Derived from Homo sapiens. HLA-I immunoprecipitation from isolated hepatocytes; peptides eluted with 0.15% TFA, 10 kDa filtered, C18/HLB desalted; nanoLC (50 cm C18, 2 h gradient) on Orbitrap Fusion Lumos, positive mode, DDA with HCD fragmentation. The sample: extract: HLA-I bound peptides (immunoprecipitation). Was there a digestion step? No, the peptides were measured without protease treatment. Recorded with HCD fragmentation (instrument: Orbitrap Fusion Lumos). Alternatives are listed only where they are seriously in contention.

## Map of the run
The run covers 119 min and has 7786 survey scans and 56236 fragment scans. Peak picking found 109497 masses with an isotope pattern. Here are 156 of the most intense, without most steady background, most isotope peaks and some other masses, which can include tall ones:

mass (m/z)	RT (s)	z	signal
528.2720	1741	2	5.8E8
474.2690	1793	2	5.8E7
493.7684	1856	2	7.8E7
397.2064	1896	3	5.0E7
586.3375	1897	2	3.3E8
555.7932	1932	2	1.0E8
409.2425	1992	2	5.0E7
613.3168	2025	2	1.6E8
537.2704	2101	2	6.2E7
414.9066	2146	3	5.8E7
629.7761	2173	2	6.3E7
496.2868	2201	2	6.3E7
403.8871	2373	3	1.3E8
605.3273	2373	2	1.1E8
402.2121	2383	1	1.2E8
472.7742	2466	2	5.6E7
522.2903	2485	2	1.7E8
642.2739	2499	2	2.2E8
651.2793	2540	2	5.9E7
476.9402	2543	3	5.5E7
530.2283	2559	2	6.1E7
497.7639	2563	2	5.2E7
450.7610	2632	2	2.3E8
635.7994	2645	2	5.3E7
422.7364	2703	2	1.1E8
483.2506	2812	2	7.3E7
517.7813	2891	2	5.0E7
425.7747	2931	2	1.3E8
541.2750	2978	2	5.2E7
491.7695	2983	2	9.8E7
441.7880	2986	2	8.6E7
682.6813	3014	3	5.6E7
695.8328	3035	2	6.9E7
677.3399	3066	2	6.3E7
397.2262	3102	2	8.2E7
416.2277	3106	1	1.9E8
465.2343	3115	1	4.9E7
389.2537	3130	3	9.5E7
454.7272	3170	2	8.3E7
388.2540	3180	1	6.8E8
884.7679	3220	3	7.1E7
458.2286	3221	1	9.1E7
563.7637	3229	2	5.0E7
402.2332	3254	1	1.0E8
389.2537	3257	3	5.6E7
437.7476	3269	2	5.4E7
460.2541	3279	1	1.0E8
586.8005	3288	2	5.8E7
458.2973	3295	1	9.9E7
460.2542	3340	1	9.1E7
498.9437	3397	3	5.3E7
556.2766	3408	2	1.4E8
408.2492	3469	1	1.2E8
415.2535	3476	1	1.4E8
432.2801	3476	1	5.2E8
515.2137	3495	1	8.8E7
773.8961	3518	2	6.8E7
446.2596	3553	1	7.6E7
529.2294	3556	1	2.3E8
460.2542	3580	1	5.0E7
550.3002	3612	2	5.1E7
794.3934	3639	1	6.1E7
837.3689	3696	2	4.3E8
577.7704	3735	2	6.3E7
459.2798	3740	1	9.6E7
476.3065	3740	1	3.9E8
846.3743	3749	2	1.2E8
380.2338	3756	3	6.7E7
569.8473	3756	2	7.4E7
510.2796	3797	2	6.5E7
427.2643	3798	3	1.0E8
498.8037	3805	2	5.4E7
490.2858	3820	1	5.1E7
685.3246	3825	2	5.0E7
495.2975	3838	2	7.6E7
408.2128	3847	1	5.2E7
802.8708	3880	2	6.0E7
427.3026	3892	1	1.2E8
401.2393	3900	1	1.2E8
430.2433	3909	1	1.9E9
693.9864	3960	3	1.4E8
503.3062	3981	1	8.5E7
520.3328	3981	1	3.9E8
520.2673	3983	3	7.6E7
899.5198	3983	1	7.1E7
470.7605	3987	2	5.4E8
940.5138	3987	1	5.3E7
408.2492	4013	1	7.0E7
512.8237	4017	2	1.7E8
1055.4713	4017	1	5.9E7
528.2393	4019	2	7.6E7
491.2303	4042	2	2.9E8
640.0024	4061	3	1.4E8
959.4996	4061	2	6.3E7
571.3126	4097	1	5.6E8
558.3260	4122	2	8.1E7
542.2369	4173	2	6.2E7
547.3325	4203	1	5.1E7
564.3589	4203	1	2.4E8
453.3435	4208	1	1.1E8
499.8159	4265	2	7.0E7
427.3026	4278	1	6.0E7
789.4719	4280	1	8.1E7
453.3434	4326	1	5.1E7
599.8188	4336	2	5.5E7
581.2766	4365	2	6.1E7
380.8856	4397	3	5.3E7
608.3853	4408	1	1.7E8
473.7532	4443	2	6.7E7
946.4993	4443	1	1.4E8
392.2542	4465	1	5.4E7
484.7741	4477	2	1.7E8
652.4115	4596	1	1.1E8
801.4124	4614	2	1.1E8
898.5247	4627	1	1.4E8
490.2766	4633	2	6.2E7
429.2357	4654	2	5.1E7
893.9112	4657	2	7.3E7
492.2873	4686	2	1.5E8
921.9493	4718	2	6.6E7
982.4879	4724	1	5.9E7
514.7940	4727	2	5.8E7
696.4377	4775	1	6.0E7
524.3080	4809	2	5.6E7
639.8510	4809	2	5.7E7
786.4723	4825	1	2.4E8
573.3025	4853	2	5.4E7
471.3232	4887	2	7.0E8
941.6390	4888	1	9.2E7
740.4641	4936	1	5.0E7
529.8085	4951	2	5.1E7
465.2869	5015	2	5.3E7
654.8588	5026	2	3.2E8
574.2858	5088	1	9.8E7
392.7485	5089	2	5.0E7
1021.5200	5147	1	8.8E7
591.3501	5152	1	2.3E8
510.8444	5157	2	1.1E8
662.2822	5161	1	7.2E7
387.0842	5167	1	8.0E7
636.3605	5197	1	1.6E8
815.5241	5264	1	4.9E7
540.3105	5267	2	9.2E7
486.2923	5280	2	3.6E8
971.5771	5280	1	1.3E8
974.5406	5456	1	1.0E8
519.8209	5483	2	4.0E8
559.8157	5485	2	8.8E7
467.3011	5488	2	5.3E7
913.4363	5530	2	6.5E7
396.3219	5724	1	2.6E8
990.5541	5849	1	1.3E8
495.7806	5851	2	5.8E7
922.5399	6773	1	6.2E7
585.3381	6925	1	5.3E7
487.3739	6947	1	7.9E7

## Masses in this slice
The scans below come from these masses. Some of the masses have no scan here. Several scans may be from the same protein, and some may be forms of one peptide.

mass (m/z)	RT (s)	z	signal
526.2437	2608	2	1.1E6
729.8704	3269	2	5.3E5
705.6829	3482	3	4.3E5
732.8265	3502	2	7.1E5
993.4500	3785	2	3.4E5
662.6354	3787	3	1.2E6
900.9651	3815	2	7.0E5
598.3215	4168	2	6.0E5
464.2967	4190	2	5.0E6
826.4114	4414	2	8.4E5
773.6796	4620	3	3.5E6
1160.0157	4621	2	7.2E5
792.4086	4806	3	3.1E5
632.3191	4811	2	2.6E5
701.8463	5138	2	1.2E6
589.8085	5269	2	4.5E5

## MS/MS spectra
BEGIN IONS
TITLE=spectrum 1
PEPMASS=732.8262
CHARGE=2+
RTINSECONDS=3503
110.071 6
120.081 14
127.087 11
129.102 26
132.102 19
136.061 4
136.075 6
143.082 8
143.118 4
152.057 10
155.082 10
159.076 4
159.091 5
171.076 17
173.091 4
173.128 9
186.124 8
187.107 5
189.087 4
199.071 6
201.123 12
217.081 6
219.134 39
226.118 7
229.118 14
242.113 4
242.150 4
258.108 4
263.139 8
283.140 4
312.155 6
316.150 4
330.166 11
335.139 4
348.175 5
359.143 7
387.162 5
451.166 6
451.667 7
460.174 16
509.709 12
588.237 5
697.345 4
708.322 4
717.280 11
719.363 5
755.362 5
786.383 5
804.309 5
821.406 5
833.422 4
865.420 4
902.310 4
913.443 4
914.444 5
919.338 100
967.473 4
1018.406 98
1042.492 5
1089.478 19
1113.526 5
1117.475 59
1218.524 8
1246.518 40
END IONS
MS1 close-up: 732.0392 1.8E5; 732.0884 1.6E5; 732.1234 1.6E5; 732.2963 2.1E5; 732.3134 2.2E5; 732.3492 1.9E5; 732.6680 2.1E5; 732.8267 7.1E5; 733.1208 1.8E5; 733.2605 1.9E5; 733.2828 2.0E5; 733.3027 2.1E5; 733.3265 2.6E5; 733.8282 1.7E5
Fragment annotation:
* 132.102 = y1
* 219.134 = y2
* 348.175 = y3
* 387.162 = b3
* 588.237 = b5
* 717.280 = b6
* 359.143 = b6 2+
* 804.309 = b7
* 919.338 = b8
* 460.174 = b8 2+
* 1018.406 = b9
* 509.709 = b9 2+
* 1117.475 = b10
* 1246.518 = b11
* 201.123 = y2-H2O
* 330.166 = y3-H2O
* 902.310 = b8-NH3
* 451.166 = b8-H2O 2+
* 1089.478 = a10
* 1218.524 = a11
* 189.087 = int(ES-CO)
* 199.071 = int(ES-H2O)
* 217.081 = int(ES)
* 229.118 = int(VE)
* 316.150 = int(VES)
* 451.667 = b8-H2O 2+ isotope
Assignment: RDDSNESDVVESL, probability 99%
Protein: Lon protease homolog, mitochondrial (LONP1, P36776)

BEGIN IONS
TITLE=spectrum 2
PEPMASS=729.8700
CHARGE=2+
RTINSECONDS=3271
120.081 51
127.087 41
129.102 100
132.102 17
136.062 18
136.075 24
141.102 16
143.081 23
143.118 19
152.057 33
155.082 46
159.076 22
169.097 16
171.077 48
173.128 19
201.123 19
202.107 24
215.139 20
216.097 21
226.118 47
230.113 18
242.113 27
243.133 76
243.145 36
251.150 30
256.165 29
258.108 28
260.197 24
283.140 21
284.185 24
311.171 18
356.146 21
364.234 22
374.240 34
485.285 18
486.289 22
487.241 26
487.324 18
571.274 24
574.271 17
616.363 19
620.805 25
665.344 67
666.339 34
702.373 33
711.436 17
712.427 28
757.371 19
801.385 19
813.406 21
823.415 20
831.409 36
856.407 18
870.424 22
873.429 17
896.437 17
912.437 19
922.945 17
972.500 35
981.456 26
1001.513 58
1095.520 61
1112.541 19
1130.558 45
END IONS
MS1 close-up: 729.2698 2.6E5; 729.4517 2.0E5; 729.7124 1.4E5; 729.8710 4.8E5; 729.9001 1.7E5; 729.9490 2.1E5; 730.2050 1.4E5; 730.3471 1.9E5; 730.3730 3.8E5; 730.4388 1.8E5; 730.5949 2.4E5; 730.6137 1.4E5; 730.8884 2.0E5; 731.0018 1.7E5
Fragment annotation:
* 132.102 = y1
* 487.241 = y4
* 574.271 = y5
* 702.373 = y6
* 831.409 = y7
* 1001.513 = y9
* 1130.558 = y10
* 201.123 = b2
* 757.371 = b7
* 972.500 = b9
* 243.133 = y2-H2O
* 1112.541 = y10-H2O
* 620.805 = y11-H2O 2+
* 311.171 = b3-H2O
* 173.128 = a2
* 356.146 = int(PEE)
Assignment: LSQEGLEKSPEEI, probability 99%
Protein: 3-mercaptopyruvate sulfurtransferase (MPST, P25325)

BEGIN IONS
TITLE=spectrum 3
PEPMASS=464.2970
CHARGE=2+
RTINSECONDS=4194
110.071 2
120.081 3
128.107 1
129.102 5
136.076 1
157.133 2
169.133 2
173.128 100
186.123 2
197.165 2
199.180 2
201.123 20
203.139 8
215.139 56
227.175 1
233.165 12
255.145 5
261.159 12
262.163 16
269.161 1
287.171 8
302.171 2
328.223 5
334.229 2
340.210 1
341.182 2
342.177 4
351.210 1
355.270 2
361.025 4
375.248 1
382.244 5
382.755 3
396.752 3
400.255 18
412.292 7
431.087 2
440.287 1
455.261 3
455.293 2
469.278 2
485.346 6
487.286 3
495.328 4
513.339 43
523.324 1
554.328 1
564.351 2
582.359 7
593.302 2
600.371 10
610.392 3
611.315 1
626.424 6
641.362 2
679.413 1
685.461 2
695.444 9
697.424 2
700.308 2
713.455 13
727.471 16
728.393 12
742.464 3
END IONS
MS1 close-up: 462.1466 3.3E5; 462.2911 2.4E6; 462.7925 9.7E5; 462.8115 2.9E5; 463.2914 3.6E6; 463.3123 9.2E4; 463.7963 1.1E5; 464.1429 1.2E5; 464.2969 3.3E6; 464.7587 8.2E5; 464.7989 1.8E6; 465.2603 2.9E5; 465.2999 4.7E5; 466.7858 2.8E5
Fragment annotation:
* 215.139 = y2
* 328.223 = y3
* 626.424 = y6
* 727.471 = y7
* 201.123 = b2
* 302.171 = b3
* 487.286 = b5
* 600.371 = b6
* 713.455 = b7
* 341.182 = b4-H2O
* 469.278 = b5-H2O
* 582.359 = b6-H2O
* 695.444 = b7-H2O
* 396.752 = b8-H2O 2+
* 173.128 = a2
* 685.461 = a7
* 455.293 = prec-H2O 2+
* 186.123 = int(GK)
* 199.180 = int(IL-CO)
* 227.175 = int(IL)
* 269.161 = int(TGK-H2O)
* 287.171 = int(TGK)
* 355.270 = int(KIL)
* 400.255 = int(LTGK)
* 412.292 = int(GKIL)
Assignment: SLTGKILPV, probability 98%
Protein: Lon protease homolog, mitochondrial (LONP1, P36776)

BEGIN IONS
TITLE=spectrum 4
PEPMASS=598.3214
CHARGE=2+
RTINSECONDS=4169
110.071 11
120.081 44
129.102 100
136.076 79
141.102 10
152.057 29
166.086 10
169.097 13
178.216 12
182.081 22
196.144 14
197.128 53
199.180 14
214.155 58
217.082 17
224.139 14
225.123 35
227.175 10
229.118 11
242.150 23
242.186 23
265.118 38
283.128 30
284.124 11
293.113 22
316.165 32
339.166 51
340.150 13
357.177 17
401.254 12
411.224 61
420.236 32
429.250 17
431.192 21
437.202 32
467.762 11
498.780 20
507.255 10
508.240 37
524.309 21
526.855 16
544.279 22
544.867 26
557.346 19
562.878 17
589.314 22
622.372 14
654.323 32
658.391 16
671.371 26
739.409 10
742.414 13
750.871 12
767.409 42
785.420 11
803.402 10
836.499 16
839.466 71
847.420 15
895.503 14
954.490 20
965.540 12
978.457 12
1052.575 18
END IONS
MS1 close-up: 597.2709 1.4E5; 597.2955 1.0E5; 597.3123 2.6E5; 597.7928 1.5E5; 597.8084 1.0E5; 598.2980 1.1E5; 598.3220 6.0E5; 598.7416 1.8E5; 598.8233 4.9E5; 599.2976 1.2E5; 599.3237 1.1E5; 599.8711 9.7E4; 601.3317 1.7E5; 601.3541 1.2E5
Fragment annotation:
* 182.081 = y1
* 283.128 = y2
* 411.224 = y3
* 524.309 = y4
* 671.371 = y5
* 742.414 = y6
* 839.466 = y7
* 420.236 = y7 2+
* 954.490 = y8
* 242.150 = b2
* 357.177 = b3
* 785.420 = b7
* 265.118 = y2-H2O
* 224.139 = b2-H2O
* 225.123 = b2-NH3
* 339.166 = b3-H2O
* 340.150 = b3-NH3
* 437.202 = b4-NH3
* 507.255 = b5-H2O
* 508.240 = b5-NH3
* 654.323 = b6-H2O
* 767.409 = b7-H2O
* 895.503 = b8-H2O
* 498.780 = b9-H2O 2+
* 214.155 = a2
* 589.314 = prec-H2O 2+
* 141.102 = int(PA-CO)
* 169.097 = int(PA)
* 229.118 = int(LD)
* 242.186 = int(IK)
* 284.124 = int(DPA)
* 316.165 = int(PAF)
* 429.250 = int(PAFI)
* 431.192 = int(DPAF)
* 557.346 = int(PAFIK)
* 658.391 = int(PAFIKT)
* 120.081 = imm. F
* 136.076 = imm. Y
Assignment: QLDPAFIKTY, probability 99%
Protein: 3-mercaptopyruvate sulfurtransferase (MPST, P25325)

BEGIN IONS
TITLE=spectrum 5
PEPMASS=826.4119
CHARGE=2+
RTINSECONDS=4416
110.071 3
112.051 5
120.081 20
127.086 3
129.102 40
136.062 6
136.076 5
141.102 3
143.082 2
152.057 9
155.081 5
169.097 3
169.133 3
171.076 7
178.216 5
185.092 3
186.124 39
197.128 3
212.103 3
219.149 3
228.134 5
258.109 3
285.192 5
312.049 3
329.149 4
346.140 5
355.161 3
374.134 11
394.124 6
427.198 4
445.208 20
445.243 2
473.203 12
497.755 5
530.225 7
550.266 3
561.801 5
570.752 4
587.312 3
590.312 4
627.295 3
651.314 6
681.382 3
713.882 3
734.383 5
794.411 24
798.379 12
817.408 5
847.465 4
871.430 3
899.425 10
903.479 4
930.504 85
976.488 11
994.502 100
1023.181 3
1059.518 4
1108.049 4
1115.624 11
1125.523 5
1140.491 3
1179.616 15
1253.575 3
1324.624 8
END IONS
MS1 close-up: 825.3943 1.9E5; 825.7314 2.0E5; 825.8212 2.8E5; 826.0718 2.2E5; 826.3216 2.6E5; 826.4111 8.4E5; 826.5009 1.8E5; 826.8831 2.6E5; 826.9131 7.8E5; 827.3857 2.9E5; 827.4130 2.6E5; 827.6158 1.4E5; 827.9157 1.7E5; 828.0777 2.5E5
Fragment annotation:
* 550.266 = y4
* 651.314 = y5
* 798.379 = y6
* 994.502 = y8
* 497.755 = y8 2+
* 561.801 = y9 2+
* 1179.616 = y10
* 590.312 = y10 2+
* 374.134 = b3
* 473.203 = b4
* 530.225 = b5
* 587.312 = y5-CH4SO
* 734.383 = y6-CH4SO
* 930.504 = y8-CH4SO
* 976.488 = y8-H2O
* 1115.624 = y10-CH4SO
* 346.140 = a3
* 445.208 = a4
* 794.411 = prec-CH4SO 2+
* 817.408 = prec-H2O 2+
* 285.192 = int(VGK)
* 445.243 = int(PVFT)
* 120.081 = imm. F
Assignment: [Gln->pyro-Glu]-QDFVGKPVFTVERM[Oxidation], probability 99%
Protein: Lon protease homolog, mitochondrial (LONP1, P36776)

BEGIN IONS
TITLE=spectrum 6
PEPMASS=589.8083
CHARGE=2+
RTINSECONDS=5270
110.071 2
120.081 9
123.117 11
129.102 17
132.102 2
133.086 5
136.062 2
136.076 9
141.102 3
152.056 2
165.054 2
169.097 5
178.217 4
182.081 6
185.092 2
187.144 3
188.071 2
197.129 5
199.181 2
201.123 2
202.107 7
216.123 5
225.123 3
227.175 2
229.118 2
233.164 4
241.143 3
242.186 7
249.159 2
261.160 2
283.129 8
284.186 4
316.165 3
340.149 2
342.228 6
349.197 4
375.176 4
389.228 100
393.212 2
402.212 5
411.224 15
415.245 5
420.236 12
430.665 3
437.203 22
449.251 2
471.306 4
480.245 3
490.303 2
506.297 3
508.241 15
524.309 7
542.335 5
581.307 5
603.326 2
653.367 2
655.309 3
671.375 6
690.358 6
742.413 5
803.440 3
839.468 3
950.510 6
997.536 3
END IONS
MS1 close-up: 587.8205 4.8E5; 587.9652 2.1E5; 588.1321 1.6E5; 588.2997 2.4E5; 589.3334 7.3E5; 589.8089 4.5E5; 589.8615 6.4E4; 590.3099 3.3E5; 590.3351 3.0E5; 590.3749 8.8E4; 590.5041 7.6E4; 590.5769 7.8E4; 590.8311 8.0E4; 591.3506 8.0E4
Compared with scan 4, this peptide measures about 17.03 Da lighter. Shared peaks include that scan's y1, y2, y3, y4, y5, y6, y7 and y7 2+. Shifted by that mass: scan 4's b2 to 225.123, b3 to 340.149.
Fragment annotation:
* 182.081 = y1
* 283.129 = y2
* 411.224 = y3
* 524.309 = y4
* 671.375 = y5
* 742.413 = y6
* 839.468 = y7
* 420.236 = y7 2+
* 225.123 = b2
* 340.149 = b3
* 437.203 = b4
* 508.241 = b5
* 655.309 = b6
* 997.536 = b9
* 393.212 = y3-H2O
* 506.297 = y4-H2O
* 653.367 = y5-H2O
* 197.129 = a2
* 480.245 = a5
* 316.165 = int(PAF)
* 490.303 = int(FIKT)
* 120.081 = imm. F
* 136.076 = imm. Y
Assignment: [Gln->pyro-Glu]-QLDPAFIKTY, probability 99%
Protein: 3-mercaptopyruvate sulfurtransferase (MPST, P25325)

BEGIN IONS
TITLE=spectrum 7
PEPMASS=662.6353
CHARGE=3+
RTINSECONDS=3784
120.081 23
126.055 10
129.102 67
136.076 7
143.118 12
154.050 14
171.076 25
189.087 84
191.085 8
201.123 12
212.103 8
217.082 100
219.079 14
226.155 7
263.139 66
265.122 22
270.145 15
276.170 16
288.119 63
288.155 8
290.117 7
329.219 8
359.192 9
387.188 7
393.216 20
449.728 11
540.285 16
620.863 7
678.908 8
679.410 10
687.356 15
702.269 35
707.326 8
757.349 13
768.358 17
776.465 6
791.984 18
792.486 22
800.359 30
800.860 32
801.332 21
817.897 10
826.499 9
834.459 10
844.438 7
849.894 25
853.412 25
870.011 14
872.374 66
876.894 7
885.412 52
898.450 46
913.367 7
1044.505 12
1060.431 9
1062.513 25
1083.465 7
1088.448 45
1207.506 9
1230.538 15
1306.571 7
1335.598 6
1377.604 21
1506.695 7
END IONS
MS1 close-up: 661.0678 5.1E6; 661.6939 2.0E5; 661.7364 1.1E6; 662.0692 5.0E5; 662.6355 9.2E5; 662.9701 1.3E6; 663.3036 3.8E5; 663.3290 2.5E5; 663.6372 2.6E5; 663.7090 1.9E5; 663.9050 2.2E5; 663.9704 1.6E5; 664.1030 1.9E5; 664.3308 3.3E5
Fragment annotation:
* 265.122 = y2
* 393.216 = y3
* 540.285 = y4
* 687.356 = y5
* 898.450 = y7
* 449.728 = y7 2+
* 707.326 = y11 2+
* 800.359 = y13 2+
* 849.894 = y14 2+
* 885.412 = y15 2+
* 217.082 = b2
* 288.119 = b3
* 387.188 = b4
* 1088.448 = b10
* 201.123 = y2-CH4SO
* 329.219 = y3-CH4SO
* 768.358 = y13-CH4SO 2+
* 817.897 = y14-CH4SO 2+
* 853.412 = y15-CH4SO 2+
* 876.894 = y15-NH3 2+
* 189.087 = a2
* 359.192 = a4
* 212.103 = int(PN)
* 276.170 = int(FK)
* 120.081 = imm. F
* 800.860 = y13 2+ isotope
Assignment: SEAVADREDDPNFFKM[Oxidation]V, probability 99%
Protein: Glutamate dehydrogenase 1, mitochondrial (GLUD1, P00367)

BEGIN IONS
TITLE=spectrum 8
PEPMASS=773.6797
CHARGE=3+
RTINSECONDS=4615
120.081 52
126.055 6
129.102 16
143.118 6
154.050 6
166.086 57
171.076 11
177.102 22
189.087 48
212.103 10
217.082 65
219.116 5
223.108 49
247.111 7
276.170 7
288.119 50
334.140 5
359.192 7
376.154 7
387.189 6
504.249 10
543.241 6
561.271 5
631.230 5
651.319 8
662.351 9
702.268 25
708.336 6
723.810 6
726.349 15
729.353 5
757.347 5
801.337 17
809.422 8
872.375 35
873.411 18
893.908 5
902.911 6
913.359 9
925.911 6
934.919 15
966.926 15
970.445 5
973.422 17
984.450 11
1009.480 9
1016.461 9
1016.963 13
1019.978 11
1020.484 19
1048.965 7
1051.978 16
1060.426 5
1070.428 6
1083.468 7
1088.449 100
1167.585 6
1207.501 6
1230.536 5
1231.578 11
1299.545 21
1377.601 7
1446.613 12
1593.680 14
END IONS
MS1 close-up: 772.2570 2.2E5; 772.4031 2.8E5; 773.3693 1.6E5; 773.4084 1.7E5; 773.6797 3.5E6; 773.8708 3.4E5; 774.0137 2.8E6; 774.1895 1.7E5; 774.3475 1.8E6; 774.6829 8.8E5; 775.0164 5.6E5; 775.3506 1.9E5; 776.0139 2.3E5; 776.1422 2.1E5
Compared with scan 7, this peptide measures about 333.13 Da heavier. Shared peaks include scan 7's b2, b3, b4 and b10. Moved by the same mass, divided by the ion's charge: scan 7's y3 to 726.349 (y6 here), y4 to 873.411 (y7 here), y5 to 1020.484 (y8 here), y7 to 1231.578 (y10 here), y13 2+ to 966.926 (y16 2+ here).
Fragment annotation:
* 166.086 = y1
* 223.108 = y2
* 726.349 = y6
* 873.411 = y7
* 1020.484 = y8
* 1231.578 = y10
* 966.926 = y16 2+
* 1016.461 = y17 2+
* 1051.978 = y18 2+
* 217.082 = b2
* 288.119 = b3
* 387.189 = b4
* 729.353 = b7
* 973.422 = b9
* 1088.449 = b10
* 1299.545 = b12
* 1446.613 = b13
* 723.810 = b13 2+
* 1593.680 = b14
* 984.450 = b17 2+
* 1048.965 = b18 2+
* 334.140 = y3-H2O
* 662.351 = y6-CH4SO
* 708.336 = y6-H2O
* 809.422 = y7-CH4SO
* 1167.585 = y10-CH4SO
* 1019.978 = y18-CH4SO 2+
* 925.911 = b16-H2O 2+
* 189.087 = a2
* 359.192 = a4
* 212.103 = int(PN)
* 219.116 = int(M[Oxidation]V-CO)
* 247.111 = int(M[Oxidation]V)
* 276.170 = int(FK)
* 376.154 = int(M[Oxidation]VE)
* 504.249 = int(KM[Oxidation]VE)
* 120.081 = imm. F
* 1016.963 = y17 2+ isotope
Assignment: SEAVADREDDPNFFKM[Oxidation]VEGF, probability 99%
Protein: Glutamate dehydrogenase 1, mitochondrial (GLUD1, P00367)

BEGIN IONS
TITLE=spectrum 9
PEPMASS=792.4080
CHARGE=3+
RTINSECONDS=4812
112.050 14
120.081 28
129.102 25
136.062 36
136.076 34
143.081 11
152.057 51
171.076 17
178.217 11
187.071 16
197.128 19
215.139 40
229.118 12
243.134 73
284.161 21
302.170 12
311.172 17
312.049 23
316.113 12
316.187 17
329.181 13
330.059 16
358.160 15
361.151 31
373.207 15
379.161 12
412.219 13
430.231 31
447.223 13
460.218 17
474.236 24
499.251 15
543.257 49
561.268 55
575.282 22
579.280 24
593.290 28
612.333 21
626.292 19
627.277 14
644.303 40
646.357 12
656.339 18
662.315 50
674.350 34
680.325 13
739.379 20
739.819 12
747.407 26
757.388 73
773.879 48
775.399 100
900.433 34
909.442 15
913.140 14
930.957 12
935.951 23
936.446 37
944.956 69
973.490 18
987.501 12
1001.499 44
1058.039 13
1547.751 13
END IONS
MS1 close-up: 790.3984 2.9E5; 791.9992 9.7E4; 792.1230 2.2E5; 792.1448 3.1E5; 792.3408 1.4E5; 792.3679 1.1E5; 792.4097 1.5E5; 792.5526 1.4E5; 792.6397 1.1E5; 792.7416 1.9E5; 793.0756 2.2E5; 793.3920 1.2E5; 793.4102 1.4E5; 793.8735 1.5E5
Fragment annotation:
* 229.118 = b2
* 358.160 = b3
* 773.879 = b14 2+
* 909.442 = b17 2+
* 944.956 = b18 2+
* 1058.039 = b20 2+
* 243.134 = y2-H2O
* 900.433 = b17-H2O 2+
* 935.951 = b18-H2O 2+
* 936.446 = b18-NH3 2+
* 136.076 = imm. Y
Assignment: IDEVDKIGRGYQGDPSSALLEL, probability 90%
Protein: Lon protease homolog, mitochondrial (LONP1, P36776)

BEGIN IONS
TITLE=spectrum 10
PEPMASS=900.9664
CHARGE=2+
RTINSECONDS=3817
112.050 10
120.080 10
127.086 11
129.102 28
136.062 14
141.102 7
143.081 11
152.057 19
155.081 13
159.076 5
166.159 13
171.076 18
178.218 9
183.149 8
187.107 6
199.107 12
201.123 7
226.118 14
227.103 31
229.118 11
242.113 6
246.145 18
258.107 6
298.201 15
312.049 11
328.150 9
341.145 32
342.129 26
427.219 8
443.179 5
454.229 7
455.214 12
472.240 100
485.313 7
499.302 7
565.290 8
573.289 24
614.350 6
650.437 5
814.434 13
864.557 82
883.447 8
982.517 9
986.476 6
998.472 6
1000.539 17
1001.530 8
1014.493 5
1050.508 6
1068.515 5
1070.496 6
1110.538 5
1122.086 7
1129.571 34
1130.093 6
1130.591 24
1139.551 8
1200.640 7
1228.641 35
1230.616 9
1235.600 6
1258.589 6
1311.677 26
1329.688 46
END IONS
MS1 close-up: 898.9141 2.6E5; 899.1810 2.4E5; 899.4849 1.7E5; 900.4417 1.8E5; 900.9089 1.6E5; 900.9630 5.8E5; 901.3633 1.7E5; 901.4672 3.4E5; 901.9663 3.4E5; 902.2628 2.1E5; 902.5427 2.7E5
Fragment annotation:
* 246.145 = y2
* 472.240 = y4
* 573.289 = y5
* 485.313 = b5
* 614.350 = b6
* 814.434 = b8
* 1000.539 = b10
* 1129.571 = b11
* 565.290 = b11 2+
* 1228.641 = b12
* 1329.688 = b13
* 229.118 = y2-NH3
* 454.229 = y4-H2O
* 455.214 = y4-NH3
* 883.447 = b9-H2O
* 982.517 = b10-H2O
* 1311.677 = b13-H2O
* 1200.640 = a12
* 258.107 = int(GEA)
* 328.150 = int(TPE)
* 341.145 = int(PEN)
* 427.219 = int(EVTP)
Assignment: KIVSGEAESVEVTPENL, probability 99%
Protein: Lon protease homolog, mitochondrial (LONP1, P36776)

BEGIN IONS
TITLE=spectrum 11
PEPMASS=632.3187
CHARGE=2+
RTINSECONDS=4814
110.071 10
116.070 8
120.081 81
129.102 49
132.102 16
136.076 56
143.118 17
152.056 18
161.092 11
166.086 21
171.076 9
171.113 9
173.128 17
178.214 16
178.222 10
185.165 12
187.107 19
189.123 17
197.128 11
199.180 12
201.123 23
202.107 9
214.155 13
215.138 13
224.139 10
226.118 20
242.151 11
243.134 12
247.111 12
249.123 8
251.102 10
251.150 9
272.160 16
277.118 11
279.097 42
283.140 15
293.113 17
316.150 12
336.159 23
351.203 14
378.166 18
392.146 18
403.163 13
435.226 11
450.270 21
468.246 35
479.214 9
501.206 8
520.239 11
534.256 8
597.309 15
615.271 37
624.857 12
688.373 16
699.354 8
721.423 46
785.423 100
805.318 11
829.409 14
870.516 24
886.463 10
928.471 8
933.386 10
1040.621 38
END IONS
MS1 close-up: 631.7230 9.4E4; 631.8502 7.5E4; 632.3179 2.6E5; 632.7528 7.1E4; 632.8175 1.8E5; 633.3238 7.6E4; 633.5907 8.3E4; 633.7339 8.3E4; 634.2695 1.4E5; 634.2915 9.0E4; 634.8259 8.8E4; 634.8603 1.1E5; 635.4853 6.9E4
Fragment annotation:
* 132.102 = y1
* 189.123 = y2
* 336.159 = y3
* 435.226 = y4
* 688.373 = y7
* 785.423 = y8
* 886.463 = y9
* 279.097 = b2
* 378.166 = b3
* 479.214 = b4
* 829.409 = b8
* 928.471 = b9
* 171.113 = y2-H2O
* 272.160 = y3-CH4SO
* 721.423 = y8-CH4SO
* 251.102 = a2
* 316.150 = int(DVT)
* 351.203 = int(PPGV)
* 450.270 = int(PPGVV)
* 597.309 = int(PPGVVM[Oxidation])
* 136.076 = imm. Y
Assignment: YDVTPPGVVM[Oxidation]GL, probability 99%
Protein: Lon protease homolog, mitochondrial (LONP1, P36776)

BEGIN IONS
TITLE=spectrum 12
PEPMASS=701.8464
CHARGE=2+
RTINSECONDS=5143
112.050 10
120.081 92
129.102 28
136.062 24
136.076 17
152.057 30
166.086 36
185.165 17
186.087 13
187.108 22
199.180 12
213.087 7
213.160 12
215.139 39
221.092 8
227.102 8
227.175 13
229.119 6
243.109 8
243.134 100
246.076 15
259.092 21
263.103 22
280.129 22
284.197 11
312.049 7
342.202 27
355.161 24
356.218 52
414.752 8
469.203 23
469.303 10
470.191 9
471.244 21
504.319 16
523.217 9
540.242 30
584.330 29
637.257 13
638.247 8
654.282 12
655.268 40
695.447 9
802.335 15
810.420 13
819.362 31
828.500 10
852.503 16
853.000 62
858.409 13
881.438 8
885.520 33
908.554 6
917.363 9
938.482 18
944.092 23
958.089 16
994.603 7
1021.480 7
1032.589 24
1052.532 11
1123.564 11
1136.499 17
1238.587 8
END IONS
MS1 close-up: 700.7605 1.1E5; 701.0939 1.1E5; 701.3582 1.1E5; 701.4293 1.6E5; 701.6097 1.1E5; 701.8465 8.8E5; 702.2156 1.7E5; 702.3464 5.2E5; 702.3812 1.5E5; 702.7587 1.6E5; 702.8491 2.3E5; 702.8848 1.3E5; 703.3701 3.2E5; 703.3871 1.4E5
Fragment annotation:
* 166.086 = y1
* 280.129 = y2
* 819.362 = y7
* 243.134 = b2
* 356.218 = b3
* 469.303 = b4
* 584.330 = b5
* 810.420 = b7
* 938.482 = b8
* 1052.532 = b9
* 1123.564 = b10
* 263.103 = y2-NH3
* 802.335 = y7-NH3
* 917.363 = y8-NH3
* 215.139 = a2
* 342.202 = int(LLD)
* 355.161 = int(PEQ)
* 469.203 = int(PEQN)
* 470.191 = int(DPEQ)
* 471.244 = int(ELLD)
* 540.242 = int(PEQNA)
* 654.282 = int(PEQNAN)
* 120.081 = imm. F
Assignment: LELLDPEQNANF, probability 99%
Protein: Lon protease homolog, mitochondrial (LONP1, P36776)

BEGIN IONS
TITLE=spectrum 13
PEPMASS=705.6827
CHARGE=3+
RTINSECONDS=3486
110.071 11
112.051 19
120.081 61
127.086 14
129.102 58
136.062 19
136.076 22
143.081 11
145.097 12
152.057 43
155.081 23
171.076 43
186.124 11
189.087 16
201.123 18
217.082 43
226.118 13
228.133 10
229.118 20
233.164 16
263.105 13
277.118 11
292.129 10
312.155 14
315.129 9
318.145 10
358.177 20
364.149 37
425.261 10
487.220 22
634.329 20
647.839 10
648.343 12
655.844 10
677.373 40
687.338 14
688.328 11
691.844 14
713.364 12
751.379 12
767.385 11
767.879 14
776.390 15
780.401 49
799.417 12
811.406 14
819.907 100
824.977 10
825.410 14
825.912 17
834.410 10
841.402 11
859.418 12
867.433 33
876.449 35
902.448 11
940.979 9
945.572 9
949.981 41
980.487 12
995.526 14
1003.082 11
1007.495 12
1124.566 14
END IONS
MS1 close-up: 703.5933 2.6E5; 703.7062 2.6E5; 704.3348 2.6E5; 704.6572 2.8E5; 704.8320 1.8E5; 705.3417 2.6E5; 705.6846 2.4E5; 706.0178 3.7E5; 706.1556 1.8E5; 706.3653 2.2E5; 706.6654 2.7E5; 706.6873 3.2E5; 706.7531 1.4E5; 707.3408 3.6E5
Fragment annotation:
* 425.261 = y3
* 780.401 = y6
* 867.433 = y7
* 995.526 = y8
* 1124.566 = y9
* 647.839 = y11 2+
* 776.390 = y13 2+
* 819.907 = y14 2+
* 876.449 = y15 2+
* 949.981 = y16 2+
* 1007.495 = y17 2+
* 217.082 = b2
* 364.149 = b3
* 980.487 = b17 2+
* 767.385 = y13-H2O 2+
* 767.879 = y13-NH3 2+
* 940.979 = y16-H2O 2+
* 189.087 = a2
* 201.123 = int(LS)
* 263.105 = int(DF)
* 315.129 = int(QEG)
* 110.071 = imm. H
* 120.081 = imm. F
* 648.343 = y11 2+ isotope
Assignment: TDFLSQEGLEKSPEEIRH, probability 99%
Protein: 3-mercaptopyruvate sulfurtransferase (MPST, P25325)

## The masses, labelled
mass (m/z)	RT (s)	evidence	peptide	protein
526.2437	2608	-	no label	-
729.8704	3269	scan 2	LSQEGLEKSPEEI	MPST
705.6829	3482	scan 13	TDFLSQEGLEKSPEEIRH	MPST
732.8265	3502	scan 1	RDDSNESDVVESL	LONP1
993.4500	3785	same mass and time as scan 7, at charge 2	SEAVADREDDPNFFKM[Oxidation]V	GLUD1
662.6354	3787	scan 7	SEAVADREDDPNFFKM[Oxidation]V	GLUD1
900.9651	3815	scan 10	KIVSGEAESVEVTPENL	LONP1
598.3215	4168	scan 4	QLDPAFIKTY	MPST
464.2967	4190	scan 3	SLTGKILPV	LONP1
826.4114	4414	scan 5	[Gln->pyro-Glu]-QDFVGKPVFTVERM[Oxidation]	LONP1
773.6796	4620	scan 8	SEAVADREDDPNFFKM[Oxidation]VEGF	GLUD1
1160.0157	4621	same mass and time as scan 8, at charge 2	SEAVADREDDPNFFKM[Oxidation]VEGF	GLUD1
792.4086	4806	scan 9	IDEVDKIGRGYQGDPSSALLEL	LONP1
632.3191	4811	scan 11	YDVTPPGVVM[Oxidation]GL	LONP1
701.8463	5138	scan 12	LELLDPEQNANF	LONP1
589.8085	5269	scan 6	[Gln->pyro-Glu]-QLDPAFIKTY	MPST

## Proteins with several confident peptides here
- Scans 1, 3, 5, 9, 10, 11 and 12: 7 peptides of Lon protease homolog, mitochondrial (LONP1, P36776). These scans cover residues 170-182, 589-619, 726-768 and 884-892 of its 959 residues.
- Scans 2, 4, 6 and 13: 3 peptides of 3-mercaptopyruvate sulfurtransferase (MPST, P25325). These scans cover residues 157-166 and 214-231 of its 297 residues.
- Scans 7 and 8: 2 peptides of Glutamate dehydrogenase 1, mitochondrial (GLUD1, P00367). These scans cover residues 54-73 of its 558 residues.